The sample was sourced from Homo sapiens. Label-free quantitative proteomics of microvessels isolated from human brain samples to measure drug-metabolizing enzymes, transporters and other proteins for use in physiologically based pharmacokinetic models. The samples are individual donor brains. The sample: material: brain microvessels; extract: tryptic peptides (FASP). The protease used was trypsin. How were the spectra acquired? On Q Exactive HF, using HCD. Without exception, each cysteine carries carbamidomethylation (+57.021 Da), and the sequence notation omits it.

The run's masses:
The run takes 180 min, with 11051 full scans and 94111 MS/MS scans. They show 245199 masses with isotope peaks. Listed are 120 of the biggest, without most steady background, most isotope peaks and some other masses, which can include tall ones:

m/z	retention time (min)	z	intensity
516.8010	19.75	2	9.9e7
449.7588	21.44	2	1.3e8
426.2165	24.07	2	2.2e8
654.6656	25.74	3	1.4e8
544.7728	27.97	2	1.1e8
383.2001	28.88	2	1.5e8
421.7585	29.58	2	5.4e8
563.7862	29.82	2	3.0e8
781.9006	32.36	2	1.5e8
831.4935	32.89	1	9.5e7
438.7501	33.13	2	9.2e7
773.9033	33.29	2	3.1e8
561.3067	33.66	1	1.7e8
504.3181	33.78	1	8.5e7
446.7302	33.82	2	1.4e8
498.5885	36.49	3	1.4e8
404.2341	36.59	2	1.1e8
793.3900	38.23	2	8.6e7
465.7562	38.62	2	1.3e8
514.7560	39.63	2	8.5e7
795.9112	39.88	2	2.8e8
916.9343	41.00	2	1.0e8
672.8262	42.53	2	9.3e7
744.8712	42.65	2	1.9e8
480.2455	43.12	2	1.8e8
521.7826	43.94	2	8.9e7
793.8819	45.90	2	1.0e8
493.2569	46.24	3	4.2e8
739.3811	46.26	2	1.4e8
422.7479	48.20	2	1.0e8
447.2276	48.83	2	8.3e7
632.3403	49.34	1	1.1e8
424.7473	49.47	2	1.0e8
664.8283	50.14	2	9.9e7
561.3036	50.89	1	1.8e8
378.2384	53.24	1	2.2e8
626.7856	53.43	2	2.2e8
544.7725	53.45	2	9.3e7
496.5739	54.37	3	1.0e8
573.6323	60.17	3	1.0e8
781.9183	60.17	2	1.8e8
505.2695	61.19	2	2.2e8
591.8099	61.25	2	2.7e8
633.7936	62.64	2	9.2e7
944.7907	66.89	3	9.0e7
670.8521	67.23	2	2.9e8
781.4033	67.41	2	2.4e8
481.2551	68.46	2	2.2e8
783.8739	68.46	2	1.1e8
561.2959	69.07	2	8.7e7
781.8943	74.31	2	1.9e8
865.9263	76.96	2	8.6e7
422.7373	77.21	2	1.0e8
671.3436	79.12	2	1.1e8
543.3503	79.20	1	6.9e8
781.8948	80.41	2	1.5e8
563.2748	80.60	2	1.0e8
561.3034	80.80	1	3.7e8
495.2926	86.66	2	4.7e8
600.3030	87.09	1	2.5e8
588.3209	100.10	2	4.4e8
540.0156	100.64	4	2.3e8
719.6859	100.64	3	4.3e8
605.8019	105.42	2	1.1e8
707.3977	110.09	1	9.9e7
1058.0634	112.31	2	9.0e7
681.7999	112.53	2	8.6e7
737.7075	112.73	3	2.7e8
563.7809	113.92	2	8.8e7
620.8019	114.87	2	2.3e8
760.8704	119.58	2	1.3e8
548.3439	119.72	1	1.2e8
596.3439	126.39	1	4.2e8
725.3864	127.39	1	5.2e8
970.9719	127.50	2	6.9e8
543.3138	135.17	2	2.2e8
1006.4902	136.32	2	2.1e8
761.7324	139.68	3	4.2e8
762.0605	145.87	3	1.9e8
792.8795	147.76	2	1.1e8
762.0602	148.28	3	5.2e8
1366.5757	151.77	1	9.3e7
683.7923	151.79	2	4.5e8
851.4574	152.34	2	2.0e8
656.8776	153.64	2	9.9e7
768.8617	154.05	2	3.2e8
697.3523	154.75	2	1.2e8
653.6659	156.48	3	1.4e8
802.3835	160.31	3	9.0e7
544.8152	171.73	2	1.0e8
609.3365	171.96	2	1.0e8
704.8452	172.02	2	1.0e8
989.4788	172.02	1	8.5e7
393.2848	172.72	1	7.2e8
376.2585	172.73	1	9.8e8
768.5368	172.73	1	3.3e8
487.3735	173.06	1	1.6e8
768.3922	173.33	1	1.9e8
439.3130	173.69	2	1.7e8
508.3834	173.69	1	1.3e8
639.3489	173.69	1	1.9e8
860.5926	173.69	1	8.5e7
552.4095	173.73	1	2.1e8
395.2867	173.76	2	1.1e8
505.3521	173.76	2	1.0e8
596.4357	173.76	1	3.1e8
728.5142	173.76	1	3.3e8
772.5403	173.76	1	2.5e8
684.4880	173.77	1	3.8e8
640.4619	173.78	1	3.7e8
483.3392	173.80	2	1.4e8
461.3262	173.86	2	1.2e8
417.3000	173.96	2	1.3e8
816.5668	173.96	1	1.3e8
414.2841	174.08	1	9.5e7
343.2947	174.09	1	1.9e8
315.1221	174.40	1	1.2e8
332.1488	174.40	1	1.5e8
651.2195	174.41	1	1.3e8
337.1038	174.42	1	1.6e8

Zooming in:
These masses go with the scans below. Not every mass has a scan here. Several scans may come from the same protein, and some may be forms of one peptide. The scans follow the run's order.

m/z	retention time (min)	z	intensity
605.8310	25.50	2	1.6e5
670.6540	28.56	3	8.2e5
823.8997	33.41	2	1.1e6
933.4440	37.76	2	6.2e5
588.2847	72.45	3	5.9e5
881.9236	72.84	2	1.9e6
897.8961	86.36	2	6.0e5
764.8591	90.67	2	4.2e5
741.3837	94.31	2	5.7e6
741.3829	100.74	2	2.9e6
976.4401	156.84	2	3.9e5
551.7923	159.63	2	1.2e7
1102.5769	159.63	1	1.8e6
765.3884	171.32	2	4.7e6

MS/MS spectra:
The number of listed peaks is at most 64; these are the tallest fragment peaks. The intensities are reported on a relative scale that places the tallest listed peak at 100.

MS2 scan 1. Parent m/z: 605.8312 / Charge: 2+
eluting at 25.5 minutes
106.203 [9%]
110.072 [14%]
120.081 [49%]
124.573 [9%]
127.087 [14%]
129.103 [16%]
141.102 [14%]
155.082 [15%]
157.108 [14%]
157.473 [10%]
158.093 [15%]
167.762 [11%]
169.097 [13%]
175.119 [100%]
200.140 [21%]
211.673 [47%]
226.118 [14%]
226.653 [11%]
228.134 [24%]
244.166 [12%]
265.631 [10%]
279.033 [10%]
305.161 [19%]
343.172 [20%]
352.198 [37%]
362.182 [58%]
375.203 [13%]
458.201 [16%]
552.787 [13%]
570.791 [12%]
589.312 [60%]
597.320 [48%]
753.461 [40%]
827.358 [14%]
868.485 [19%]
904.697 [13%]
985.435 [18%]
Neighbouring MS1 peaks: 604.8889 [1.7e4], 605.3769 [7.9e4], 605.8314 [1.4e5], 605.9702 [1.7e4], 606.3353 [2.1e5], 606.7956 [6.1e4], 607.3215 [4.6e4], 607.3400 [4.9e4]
Ions assigned: y1 175.119, y7 753.461, y8 868.485, b3 343.172, b4 458.201, y1-H2O 157.108, y1-NH3 158.093, y3-NH3 352.198, precursor-NH3²⁺ 597.320
Best candidate: RADDILASPPR, probability 60%; else another sequence or form, probability 40%
Protein: Collagen alpha-1(XVIII) chain (COL18A1, P39060), if the peptide is right

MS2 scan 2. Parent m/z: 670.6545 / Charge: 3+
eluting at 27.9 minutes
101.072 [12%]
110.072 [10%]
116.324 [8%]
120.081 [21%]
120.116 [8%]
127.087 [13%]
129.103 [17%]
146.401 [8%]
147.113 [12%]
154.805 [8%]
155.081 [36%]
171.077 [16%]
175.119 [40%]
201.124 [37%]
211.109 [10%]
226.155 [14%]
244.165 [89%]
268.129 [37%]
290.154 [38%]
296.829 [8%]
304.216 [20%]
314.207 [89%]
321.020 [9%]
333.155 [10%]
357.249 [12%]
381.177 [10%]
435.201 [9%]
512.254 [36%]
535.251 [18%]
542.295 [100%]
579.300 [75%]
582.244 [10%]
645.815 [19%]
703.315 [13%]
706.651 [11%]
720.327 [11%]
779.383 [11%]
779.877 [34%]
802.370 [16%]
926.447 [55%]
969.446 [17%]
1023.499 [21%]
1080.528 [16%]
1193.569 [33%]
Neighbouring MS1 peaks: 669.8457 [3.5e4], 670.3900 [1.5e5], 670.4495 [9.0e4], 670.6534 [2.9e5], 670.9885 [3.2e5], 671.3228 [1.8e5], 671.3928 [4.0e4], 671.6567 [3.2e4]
Ions assigned: y1 175.119, y5 579.300, y5²⁺ 290.154, y8 926.447, y9 1023.499, y9²⁺ 512.254, y10 1080.528, y11 1193.569, y12²⁺ 645.815, y15²⁺ 779.383, b8 720.327, b5-H2O 435.201, b11-H2O 969.446, a1 101.072, int GPP(ox) 268.129, int PP(ox)GP(ox) 381.177, int PP(ox)GP(ox)PG 535.251, imm. H 110.072, imm. F 120.081
Best candidate: QGPP(ox)GP(ox)PGPP(ox)GPP(ox)SFP(ox)GPHR, probability 15%; else QGP(ox)PGPP(ox)GPP(ox)GPP(ox)SFP(ox)GPHR, probability 15%; else another sequence or form, probability 70%
Same sequence; the site is what is uncertain.
Protein: Collagen alpha-1(XVIII) chain (COL18A1, P39060), if the peptide is right

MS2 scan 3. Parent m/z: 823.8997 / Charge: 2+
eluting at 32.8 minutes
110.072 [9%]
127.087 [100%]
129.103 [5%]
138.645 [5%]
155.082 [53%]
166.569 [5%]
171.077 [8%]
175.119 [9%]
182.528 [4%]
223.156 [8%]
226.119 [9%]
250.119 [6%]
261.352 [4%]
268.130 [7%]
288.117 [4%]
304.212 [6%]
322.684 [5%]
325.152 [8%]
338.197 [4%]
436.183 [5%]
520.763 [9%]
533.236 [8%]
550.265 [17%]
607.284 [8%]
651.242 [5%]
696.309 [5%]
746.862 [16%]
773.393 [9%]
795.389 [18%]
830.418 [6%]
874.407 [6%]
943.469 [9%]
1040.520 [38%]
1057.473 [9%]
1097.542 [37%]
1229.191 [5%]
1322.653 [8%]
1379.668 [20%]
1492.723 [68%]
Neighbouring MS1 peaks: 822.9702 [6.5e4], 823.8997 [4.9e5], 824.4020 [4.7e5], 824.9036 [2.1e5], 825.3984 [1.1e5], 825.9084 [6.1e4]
Ions assigned: y1 175.119, y7 773.393, y8 830.418, y9 943.469, y10 1040.520, y10²⁺ 520.763, y11 1097.542, y13 1322.653, y14 1379.668, y15 1492.723, y15²⁺ 746.862, y16²⁺ 795.389, b2 155.082, b3 268.130, b4 325.152, b6 550.265, b7 607.284, b10 874.407, b3-H2O 250.119, b6-NH3 533.236, a2 127.087, int P(ox)G 171.077, int PQ 226.119
Best candidate: GPP(ox)GPQGPP(ox)GPP(ox)GPSFR, probability 65%; else another sequence or form, probability 35%
Protein: Collagen alpha-1(XVIII) chain (COL18A1, P39060), if the peptide is right

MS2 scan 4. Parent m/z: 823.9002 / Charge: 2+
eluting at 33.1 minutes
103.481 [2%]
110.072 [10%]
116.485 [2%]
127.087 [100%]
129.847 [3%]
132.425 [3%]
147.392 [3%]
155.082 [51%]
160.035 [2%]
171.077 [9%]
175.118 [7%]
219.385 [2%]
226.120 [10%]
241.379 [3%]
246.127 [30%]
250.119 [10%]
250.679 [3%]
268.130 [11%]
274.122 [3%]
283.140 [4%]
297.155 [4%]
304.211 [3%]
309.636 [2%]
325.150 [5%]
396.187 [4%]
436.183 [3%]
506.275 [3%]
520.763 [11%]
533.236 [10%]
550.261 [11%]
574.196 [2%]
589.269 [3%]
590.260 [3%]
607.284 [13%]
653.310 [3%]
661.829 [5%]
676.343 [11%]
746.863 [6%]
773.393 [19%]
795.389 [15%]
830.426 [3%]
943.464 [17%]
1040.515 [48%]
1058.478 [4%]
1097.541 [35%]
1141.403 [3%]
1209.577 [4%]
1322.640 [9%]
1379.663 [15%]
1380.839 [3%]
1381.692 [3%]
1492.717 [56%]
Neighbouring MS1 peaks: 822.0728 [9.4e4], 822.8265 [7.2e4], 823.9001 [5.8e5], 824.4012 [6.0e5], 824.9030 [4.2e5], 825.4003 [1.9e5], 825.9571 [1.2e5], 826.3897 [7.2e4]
Ions assigned: y1 175.118, y4 506.275, y6 676.343, y7 773.393, y8 830.426, y9 943.464, y10 1040.515, y10²⁺ 520.763, y11 1097.541, y13 1322.640, y13²⁺ 661.829, y14 1379.663, y15 1492.717, y15²⁺ 746.863, y16²⁺ 795.389, b2 155.082, b3 268.130, b4 325.150, b6 550.261, b7 607.284, y13-NH3²⁺ 653.310, b3-H2O 250.119, b6-NH3 533.236, b7-H2O 589.269, b7-NH3 590.260, a2 127.087, a4 297.155, int P(ox)G 171.077, int PQ 226.120, int GPQ 283.140, int P(ox)GPQ 396.187
Best candidate: GPP(ox)GPQGPP(ox)GPP(ox)GPSFR, probability 75%; else another sequence or form, probability 25%
Protein: Collagen alpha-1(XVIII) chain (COL18A1, P39060), if the peptide is right

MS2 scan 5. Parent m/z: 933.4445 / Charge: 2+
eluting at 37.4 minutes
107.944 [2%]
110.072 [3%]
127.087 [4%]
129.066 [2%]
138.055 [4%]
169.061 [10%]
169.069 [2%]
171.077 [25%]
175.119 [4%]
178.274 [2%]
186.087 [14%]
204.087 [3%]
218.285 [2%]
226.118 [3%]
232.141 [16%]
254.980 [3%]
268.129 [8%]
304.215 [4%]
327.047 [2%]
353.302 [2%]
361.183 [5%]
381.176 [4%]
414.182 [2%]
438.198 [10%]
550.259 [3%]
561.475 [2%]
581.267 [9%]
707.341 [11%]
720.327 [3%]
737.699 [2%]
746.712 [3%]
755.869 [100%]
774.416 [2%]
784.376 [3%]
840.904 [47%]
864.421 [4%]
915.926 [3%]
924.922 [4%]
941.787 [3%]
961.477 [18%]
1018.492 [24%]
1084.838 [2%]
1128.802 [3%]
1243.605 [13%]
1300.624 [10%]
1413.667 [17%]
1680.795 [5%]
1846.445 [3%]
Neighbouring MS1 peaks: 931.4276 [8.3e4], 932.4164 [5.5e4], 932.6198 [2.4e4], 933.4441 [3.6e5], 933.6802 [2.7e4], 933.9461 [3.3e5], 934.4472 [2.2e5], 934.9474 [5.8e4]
Ions assigned: y1 175.119, y2 232.141, y3 361.183, y5 581.267, y8 864.421, y9 961.477, y10 1018.492, y12 1243.605, y13 1300.624, y14 1413.667, y14²⁺ 707.341, y15²⁺ 755.869, y16²⁺ 784.376, y17 1680.795, y17²⁺ 840.904, b2 186.087, b8 720.327, b2-NH3 169.061, precursor-NH3²⁺ 924.922, int P(ox)G 171.077, int PQ 226.118, int P(ox)GP 268.129, int P(ox)GPP(ox) 381.176, int P(ox)GPP(ox)G 438.198, int PP(ox)GPQG 550.259
Best candidate: GQP(ox)GPP(ox)GPQGPP(ox)GIGYEGR, probability 75%; else another sequence or form, probability 25%
Protein: Collagen alpha-1(XVIII) chain (COL18A1, P39060), if the peptide is right

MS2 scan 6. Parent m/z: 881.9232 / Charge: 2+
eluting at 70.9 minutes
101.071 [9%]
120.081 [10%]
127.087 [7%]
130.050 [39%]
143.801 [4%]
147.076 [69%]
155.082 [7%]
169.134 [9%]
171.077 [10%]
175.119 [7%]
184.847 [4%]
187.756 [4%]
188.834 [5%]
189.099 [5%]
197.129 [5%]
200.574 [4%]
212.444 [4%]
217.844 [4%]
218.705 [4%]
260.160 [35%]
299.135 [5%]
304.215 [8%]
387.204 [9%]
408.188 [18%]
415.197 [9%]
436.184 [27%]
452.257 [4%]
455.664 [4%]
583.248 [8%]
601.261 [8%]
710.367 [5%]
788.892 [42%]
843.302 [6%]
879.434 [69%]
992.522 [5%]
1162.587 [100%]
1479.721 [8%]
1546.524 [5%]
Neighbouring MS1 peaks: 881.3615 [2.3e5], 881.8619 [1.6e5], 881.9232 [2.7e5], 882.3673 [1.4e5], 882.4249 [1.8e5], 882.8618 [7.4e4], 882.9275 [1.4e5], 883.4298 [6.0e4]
Ions assigned: y1 175.119, y9 879.434, y10 992.522, y12 1162.587, y15 1479.721, y16²⁺ 788.892, b6 601.261, b5-H2O 436.184, b6-H2O 583.248, int GP-CO 127.087, int GP 155.082, int P(ox)G 171.077, int PP(ox)GF 415.197, imm. F 120.081
Best candidate: EGPP(ox)GFP(ox)GLP(ox)GPP(ox)GPP(ox)GR, probability 25%; else another sequence or form, probability 75%
Protein: Collagen alpha-1(XVIII) chain (COL18A1, P39060), if the peptide is right

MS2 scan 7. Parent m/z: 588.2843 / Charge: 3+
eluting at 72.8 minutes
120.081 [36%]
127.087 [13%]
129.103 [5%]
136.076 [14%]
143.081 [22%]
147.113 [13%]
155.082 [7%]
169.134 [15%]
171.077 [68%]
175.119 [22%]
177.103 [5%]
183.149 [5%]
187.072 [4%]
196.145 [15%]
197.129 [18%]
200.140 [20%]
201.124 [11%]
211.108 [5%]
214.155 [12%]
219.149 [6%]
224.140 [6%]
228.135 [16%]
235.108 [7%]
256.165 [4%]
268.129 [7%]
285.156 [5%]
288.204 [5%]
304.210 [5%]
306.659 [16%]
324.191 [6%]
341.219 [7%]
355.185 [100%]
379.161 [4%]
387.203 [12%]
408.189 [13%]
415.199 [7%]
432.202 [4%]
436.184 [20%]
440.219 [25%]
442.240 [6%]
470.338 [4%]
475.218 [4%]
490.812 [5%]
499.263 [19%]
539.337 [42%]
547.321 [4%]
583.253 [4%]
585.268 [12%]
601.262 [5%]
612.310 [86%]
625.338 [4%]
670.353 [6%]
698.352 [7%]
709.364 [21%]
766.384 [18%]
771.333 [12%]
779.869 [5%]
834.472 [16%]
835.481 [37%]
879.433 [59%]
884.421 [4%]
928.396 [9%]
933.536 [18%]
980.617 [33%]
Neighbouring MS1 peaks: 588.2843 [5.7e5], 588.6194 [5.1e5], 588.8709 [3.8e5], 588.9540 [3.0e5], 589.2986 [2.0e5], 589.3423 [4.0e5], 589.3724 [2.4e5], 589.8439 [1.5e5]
Ions assigned: y1 175.119, y4 442.240, y5 499.263, y6 612.310, y6²⁺ 306.659, y7 709.364, y7²⁺ 355.185, y8 766.384, y9 879.433, y9²⁺ 440.219, b2 187.072, b6 601.262, b8 771.333, b9 884.421, b4-H2O 379.161, b5-H2O 436.184, b6-H2O 583.253, int GP-CO 127.087, int P(ox)G-CO 143.081, int GP 155.082, int P(ox)G 171.077, int PP(ox) 211.108, int GPP(ox) 268.129, int PP(ox)GF 415.199, int PP(ox)GFP(ox)G 585.268, imm. F 120.081
Best candidate: EGPP(ox)GFP(ox)GLP(ox)GPP(ox)GPP(ox)GR, probability 65%; else another sequence or form, probability 35%
Protein: Collagen alpha-1(XVIII) chain (COL18A1, P39060), if the peptide is right

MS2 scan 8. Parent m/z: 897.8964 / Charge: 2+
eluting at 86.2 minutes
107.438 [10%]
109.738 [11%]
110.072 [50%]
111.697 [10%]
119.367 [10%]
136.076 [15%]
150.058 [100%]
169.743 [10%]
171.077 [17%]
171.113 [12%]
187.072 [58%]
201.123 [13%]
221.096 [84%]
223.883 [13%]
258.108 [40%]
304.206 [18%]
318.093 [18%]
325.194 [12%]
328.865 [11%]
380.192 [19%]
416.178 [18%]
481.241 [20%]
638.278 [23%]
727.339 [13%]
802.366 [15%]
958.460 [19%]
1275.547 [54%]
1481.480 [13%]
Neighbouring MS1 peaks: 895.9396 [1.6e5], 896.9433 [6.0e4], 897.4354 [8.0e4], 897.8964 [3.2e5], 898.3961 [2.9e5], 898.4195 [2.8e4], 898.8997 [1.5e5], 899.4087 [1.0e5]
Ions assigned: y1 150.058, y2 221.096, b3 380.192, b4 481.241, b7 802.366, b9 958.460, b12 1275.547, b12²⁺ 638.278, b6-H2O 727.339, int LG 171.113, int GE 187.072, int GEA 258.108, int DSD 318.093, imm. H 110.072, imm. Y 136.076
Best candidate: IEHTYTGGVDSDLGEAM, probability 90%
Protein: 116 kDa U5 small nuclear ribonucleoprotein component (EFTUD2, Q15029)

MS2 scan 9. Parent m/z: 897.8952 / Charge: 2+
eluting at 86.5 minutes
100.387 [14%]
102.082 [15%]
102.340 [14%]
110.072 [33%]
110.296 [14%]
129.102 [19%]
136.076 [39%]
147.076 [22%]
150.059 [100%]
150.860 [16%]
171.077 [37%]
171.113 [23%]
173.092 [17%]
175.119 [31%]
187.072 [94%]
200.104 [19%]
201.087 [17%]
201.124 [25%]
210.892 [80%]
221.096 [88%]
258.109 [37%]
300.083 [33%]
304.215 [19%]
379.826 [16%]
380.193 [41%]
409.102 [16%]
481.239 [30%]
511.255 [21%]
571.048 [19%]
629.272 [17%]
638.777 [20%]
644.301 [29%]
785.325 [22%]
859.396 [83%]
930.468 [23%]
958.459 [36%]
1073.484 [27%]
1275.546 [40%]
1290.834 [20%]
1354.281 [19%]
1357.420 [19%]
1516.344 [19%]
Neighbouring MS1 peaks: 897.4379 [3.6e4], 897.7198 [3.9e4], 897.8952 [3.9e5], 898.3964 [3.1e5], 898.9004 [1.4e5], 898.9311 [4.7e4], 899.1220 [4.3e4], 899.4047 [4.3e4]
Same precursor as scan 8 and at about the same time. Shared peaks include that scan's b3, b4, b9, b12, y1 and y2.
Ions assigned: y1 150.059, y2 221.096, b3 380.193, b4 481.239, b5 644.301, b8 859.396, b9 958.459, b10 1073.484, b12 1275.546, b12-H2O²⁺ 629.272, a9 930.468, int LG 171.113, int EA-CO 173.092, int GE 187.072, int EA 201.087, int GEA 258.109, imm. H 110.072, imm. Y 136.076
Best candidate: IEHTYTGGVDSDLGEAM, probability 99%
Protein: 116 kDa U5 small nuclear ribonucleoprotein component (EFTUD2, Q15029)

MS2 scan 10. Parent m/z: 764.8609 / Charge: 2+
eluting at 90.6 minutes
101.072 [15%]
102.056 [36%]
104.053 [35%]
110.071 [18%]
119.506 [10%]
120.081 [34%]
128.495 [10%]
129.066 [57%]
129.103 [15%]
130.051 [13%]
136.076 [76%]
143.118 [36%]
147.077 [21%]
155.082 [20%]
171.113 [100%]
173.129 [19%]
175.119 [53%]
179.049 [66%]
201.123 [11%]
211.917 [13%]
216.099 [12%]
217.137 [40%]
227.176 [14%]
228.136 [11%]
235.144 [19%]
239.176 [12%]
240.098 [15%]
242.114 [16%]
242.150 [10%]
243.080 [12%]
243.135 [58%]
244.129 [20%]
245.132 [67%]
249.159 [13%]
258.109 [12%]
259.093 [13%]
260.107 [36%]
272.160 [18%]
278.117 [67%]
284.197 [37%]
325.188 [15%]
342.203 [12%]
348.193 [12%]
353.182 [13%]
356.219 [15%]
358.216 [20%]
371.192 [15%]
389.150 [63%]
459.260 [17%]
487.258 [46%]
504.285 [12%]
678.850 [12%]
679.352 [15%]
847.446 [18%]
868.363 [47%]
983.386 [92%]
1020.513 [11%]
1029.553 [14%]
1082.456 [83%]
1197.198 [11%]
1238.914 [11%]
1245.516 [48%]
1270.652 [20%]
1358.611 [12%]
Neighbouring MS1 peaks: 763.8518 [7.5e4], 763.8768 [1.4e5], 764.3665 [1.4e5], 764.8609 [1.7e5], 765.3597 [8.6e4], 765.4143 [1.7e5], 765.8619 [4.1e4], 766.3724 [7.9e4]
Ions assigned: y1 175.119, y6 868.363, y7 983.386, y8 1082.456, y9 1245.516, y10 1358.611, b2 171.113, b3 284.197, a2 143.118, int ALY 348.193, imm. Q 101.072, imm. E 102.056, imm. F 120.081, imm. Y 136.076
Best candidate: VALYVDCEEFQR, probability 99%
Protein: Collagen alpha-1(XVIII) chain (COL18A1, P39060)

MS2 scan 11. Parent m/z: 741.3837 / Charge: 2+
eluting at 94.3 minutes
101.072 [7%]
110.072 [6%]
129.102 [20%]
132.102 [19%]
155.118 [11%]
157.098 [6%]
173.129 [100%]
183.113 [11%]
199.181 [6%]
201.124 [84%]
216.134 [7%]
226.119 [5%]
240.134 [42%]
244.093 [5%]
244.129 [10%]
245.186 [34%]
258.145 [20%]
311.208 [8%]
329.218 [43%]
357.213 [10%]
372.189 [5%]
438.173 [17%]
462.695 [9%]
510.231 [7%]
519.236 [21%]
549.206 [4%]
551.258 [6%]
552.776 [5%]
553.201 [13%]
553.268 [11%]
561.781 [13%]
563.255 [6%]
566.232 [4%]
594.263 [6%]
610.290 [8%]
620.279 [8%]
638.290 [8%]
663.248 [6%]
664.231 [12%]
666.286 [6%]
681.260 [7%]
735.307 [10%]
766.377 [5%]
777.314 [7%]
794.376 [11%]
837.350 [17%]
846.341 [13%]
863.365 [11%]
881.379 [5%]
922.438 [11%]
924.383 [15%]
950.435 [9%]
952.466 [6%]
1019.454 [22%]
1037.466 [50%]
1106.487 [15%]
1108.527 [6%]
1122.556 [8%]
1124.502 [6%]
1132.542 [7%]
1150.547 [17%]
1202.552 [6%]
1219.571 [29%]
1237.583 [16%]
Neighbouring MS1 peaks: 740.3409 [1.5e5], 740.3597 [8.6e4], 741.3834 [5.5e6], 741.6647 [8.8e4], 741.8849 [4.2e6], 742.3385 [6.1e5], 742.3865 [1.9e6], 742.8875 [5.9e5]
Ions assigned: y1 132.102, y2 245.186, b2 201.124, b3 258.145, b4 357.213, b8 794.376, b9 922.438, b10 1037.466, b10²⁺ 519.236, b11 1150.547, b12 1237.583, y10-NH3 1108.527, b2-H2O 183.113, b3-H2O 240.134, b10-H2O 1019.454, b10-H2O²⁺ 510.231, b11-H2O 1132.542, b12-H2O 1219.571, b12-H2O²⁺ 610.290, a2 173.129, a4 329.218, a11 1122.556, int GV-CO 129.102, int GV 157.098, int SGV-H2O 226.119, int QD 244.093, int SGV 244.129, int SGVQ 372.189, int QDGH 438.173, imm. Q 101.072, imm. H 110.072
Best candidate: LSGVQDGHQDISLL, probability 99%
Protein: Collagen alpha-1(XVIII) chain (COL18A1, P39060)

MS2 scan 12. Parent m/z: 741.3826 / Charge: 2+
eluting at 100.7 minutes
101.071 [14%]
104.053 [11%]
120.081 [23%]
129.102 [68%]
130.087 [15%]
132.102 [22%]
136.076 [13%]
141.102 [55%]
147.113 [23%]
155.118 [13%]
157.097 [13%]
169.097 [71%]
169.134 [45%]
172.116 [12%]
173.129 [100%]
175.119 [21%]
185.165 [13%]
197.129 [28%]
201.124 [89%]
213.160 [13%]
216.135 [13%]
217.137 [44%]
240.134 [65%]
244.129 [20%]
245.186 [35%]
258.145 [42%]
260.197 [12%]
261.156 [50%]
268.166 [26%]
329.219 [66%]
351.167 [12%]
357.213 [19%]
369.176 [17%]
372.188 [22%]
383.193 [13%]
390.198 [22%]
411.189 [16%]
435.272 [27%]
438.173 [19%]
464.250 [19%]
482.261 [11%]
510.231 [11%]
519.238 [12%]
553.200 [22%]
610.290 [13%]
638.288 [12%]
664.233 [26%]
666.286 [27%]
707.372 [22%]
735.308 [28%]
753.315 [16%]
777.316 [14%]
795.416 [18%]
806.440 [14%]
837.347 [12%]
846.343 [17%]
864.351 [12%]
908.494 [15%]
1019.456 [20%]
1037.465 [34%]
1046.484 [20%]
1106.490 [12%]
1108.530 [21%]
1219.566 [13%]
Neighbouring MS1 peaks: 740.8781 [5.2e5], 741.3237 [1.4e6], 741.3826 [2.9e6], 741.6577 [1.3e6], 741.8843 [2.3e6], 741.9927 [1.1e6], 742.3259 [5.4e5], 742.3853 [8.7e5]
Same precursor as scan 11, but 6 min later. The peaks in common include that scan's b2, b3, b4, b10, b10²⁺, y1 and y2.
Ions assigned: y1 132.102, y2 245.186, b2 201.124, b3 258.145, b4 357.213, b10 1037.465, b10²⁺ 519.238, y10-NH3 1108.530, b3-H2O 240.134, b10-H2O 1019.456, b10-H2O²⁺ 510.231, b12-H2O 1219.566, b12-H2O²⁺ 610.290, a2 173.129, a4 329.219, int SGV 244.129, int SGVQ 372.188, int QDGH 438.173, imm. Q 101.071
Best candidate: LSGVQDGHQDISLL, probability 80%; else another sequence or form, probability 20%
Protein: Collagen alpha-1(XVIII) chain (COL18A1, P39060), if the peptide is right

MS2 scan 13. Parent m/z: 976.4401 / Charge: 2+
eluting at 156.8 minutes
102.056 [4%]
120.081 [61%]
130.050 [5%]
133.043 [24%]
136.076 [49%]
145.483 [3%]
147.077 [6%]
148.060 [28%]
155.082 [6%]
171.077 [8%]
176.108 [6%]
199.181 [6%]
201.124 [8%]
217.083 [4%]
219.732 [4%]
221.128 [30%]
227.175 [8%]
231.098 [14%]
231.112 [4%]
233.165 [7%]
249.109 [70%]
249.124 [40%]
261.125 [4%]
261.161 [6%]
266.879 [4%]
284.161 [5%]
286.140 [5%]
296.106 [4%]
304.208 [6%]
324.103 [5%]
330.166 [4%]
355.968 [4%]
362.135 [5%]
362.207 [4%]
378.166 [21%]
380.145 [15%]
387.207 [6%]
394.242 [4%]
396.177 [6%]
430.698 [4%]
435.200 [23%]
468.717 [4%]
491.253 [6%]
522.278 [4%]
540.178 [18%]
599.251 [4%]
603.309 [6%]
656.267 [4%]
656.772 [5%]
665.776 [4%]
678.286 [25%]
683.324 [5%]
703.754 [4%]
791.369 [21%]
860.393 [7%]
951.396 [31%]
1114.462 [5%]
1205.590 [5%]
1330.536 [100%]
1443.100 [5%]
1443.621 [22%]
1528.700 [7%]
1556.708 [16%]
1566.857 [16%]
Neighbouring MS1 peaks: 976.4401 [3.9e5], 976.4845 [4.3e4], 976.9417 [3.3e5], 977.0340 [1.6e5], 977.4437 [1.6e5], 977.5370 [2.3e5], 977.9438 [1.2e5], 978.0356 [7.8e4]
Ions assigned: y1 148.060, y2 249.109, y3 396.177, b3 435.200, b5 678.286, b6 791.369, b7 951.396, b8 1114.462, b10 1330.536, b10²⁺ 665.776, b11 1443.621, b12 1556.708, y1-H2O 130.050, y2-H2O 231.098, y3-H2O 378.166, y4-H2O 491.253, b9-H2O²⁺ 599.251, b10-H2O²⁺ 656.772, int IL-CO 199.181, int TD 217.083, int FT-CO 221.128, int IL 227.175, int FT-H2O 231.112, int LF-CO 233.165, int FT 249.124, int LF 261.161, int CY-CO 296.106, int CY 324.103, int TDI 330.166, int YTD-H2O 362.135, int LFT 362.207, int YTD 380.145, int CYTD 540.178, imm. E 102.056, imm. F 120.081, imm. C(cam) 133.043, imm. Y 136.076
Best candidate: RYDQDLCYTDILFTE, probability 99%
Protein: 116 kDa U5 small nuclear ribonucleoprotein component (EFTUD2, Q15029)

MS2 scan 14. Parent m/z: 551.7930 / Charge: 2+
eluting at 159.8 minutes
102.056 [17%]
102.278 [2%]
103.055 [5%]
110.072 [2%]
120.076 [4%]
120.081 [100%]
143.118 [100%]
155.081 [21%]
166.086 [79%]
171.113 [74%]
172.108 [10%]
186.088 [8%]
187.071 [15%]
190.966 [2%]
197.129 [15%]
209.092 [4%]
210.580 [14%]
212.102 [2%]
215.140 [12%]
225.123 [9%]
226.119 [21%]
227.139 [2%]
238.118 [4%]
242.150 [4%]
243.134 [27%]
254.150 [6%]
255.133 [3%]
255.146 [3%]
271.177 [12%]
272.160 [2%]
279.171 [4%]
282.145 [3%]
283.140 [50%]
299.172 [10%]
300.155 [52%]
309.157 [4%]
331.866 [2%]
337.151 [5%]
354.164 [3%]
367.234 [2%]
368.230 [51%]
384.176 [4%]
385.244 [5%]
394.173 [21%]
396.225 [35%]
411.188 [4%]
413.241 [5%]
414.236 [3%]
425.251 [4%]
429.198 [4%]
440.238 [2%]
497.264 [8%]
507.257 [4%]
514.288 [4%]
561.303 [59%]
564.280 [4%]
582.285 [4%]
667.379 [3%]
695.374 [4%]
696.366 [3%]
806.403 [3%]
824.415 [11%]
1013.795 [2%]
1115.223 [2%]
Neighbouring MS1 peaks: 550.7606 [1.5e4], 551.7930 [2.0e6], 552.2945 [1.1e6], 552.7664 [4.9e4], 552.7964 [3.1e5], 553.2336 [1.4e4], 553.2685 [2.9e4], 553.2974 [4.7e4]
Ions assigned: y1 166.086, y2 279.171, y6 561.303, b2 171.113, b3 300.155, b4 413.241, b9 824.415, b3-H2O 282.145, b9-H2O 806.403, a2 143.118, a3 272.160, a4 385.244, int PG 155.081, int GAG 186.088, int LE-CO 215.140, int LE-H2O 225.123, int PGA 226.119, int AGL 242.150, int LE 243.134, int PGAG 283.140, int GAGL 299.172, int PGAGL 396.225, imm. E 102.056, imm. F 120.081
Best candidate: GLELEPGAGLF, probability 99%
Protein: Collagen alpha-1(XVIII) chain (COL18A1, P39060)

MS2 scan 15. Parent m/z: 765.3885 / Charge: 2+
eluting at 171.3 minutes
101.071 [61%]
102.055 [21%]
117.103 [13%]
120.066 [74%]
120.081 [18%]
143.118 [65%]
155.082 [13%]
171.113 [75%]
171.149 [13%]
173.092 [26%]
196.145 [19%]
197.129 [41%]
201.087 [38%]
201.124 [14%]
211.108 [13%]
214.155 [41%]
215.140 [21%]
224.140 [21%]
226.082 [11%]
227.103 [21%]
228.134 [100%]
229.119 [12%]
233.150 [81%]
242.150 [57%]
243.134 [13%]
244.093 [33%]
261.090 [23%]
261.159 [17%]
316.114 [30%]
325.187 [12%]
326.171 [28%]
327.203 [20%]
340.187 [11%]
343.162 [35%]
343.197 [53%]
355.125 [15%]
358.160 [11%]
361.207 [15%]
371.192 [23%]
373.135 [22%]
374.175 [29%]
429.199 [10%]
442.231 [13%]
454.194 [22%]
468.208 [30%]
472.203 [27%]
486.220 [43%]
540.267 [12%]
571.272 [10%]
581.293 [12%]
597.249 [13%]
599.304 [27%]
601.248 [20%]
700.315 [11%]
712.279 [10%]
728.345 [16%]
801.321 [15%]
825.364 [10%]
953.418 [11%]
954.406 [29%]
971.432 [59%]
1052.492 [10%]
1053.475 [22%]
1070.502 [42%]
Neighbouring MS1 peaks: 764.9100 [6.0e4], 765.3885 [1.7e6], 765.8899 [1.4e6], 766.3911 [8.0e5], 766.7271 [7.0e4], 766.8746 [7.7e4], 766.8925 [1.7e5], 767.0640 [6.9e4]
Ions assigned: y1 120.066, y2 233.150, y3 361.207, b2 171.113, b3 242.150, b4 371.192, b5 486.220, b6 599.304, b7 728.345, b9 971.432, b10 1070.502, y1-H2O 102.055, y2-H2O 215.140, y3-H2O 343.197, b3-H2O 224.140, b5-H2O 468.208, b6-H2O 581.293, b8-NH3 825.364, b9-H2O 953.418, b9-NH3 954.406, b10-H2O 1052.492, b10-NH3 1053.475, a2 143.118, a3 214.155, int AE-CO 173.092, int AE 201.087, int DI-CO 201.124, int EN-H2O 226.082, int VQ 228.134, int DI 229.119, int IE 243.134, int EN 244.093, int AED 316.114, int VVQ 327.203, int NEV 343.162, int ENE-H2O 355.125, int EDI 358.160, int ENE 373.135, int LAED 429.199, int NEVV 442.231, int DIEN 472.203, imm. Q 101.071
Best candidate: GLAEDIENEVVQIT, probability 99%
Protein: 116 kDa U5 small nuclear ribonucleoprotein component (EFTUD2, Q15029)

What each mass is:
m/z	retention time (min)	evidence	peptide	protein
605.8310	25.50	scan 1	RADDILASPPR (uncertain)	COL18A1, if the peptide is right
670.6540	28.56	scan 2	QGPP(ox)GP(ox)PGPP(ox)GPP(ox)SFP(ox)GPHR (only a guess)	COL18A1, if the peptide is right
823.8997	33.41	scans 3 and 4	GPP(ox)GPQGPP(ox)GPP(ox)GPSFR (uncertain)	COL18A1, if the peptide is right
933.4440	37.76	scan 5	GQP(ox)GPP(ox)GPQGPP(ox)GIGYEGR (uncertain)	COL18A1, if the peptide is right
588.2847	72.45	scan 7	EGPP(ox)GFP(ox)GLP(ox)GPP(ox)GPP(ox)GR (uncertain)	COL18A1, if the peptide is right
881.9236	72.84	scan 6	EGPP(ox)GFP(ox)GLP(ox)GPP(ox)GPP(ox)GR (only a guess)	COL18A1, if the peptide is right
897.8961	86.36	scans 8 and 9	IEHTYTGGVDSDLGEAM	EFTUD2
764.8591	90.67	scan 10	VALYVDCEEFQR	COL18A1
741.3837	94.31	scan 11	LSGVQDGHQDISLL	COL18A1
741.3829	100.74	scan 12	LSGVQDGHQDISLL (uncertain)	COL18A1, if the peptide is right
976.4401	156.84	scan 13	RYDQDLCYTDILFTE	EFTUD2
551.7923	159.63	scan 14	GLELEPGAGLF	COL18A1
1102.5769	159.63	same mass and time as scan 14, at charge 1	GLELEPGAGLF	COL18A1
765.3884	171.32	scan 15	GLAEDIENEVVQIT	EFTUD2

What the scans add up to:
- Scans 8, 9, 13 and 15: 3 peptides of 116 kDa U5 small nuclear ribonucleoprotein component (EFTUD2, Q15029). These scans cover residues 160-174, 449-465 and 695-708 of its 972 residues.
- Scans 10, 11 and 14: 3 peptides of Collagen alpha-1(XVIII) chain (COL18A1, P39060). These scans cover residues 540-553, 589-600 and 609-619 of its 1754 residues. Scans 1, 2, 3, 4, 5, 6, 7 and 12 may belong here too.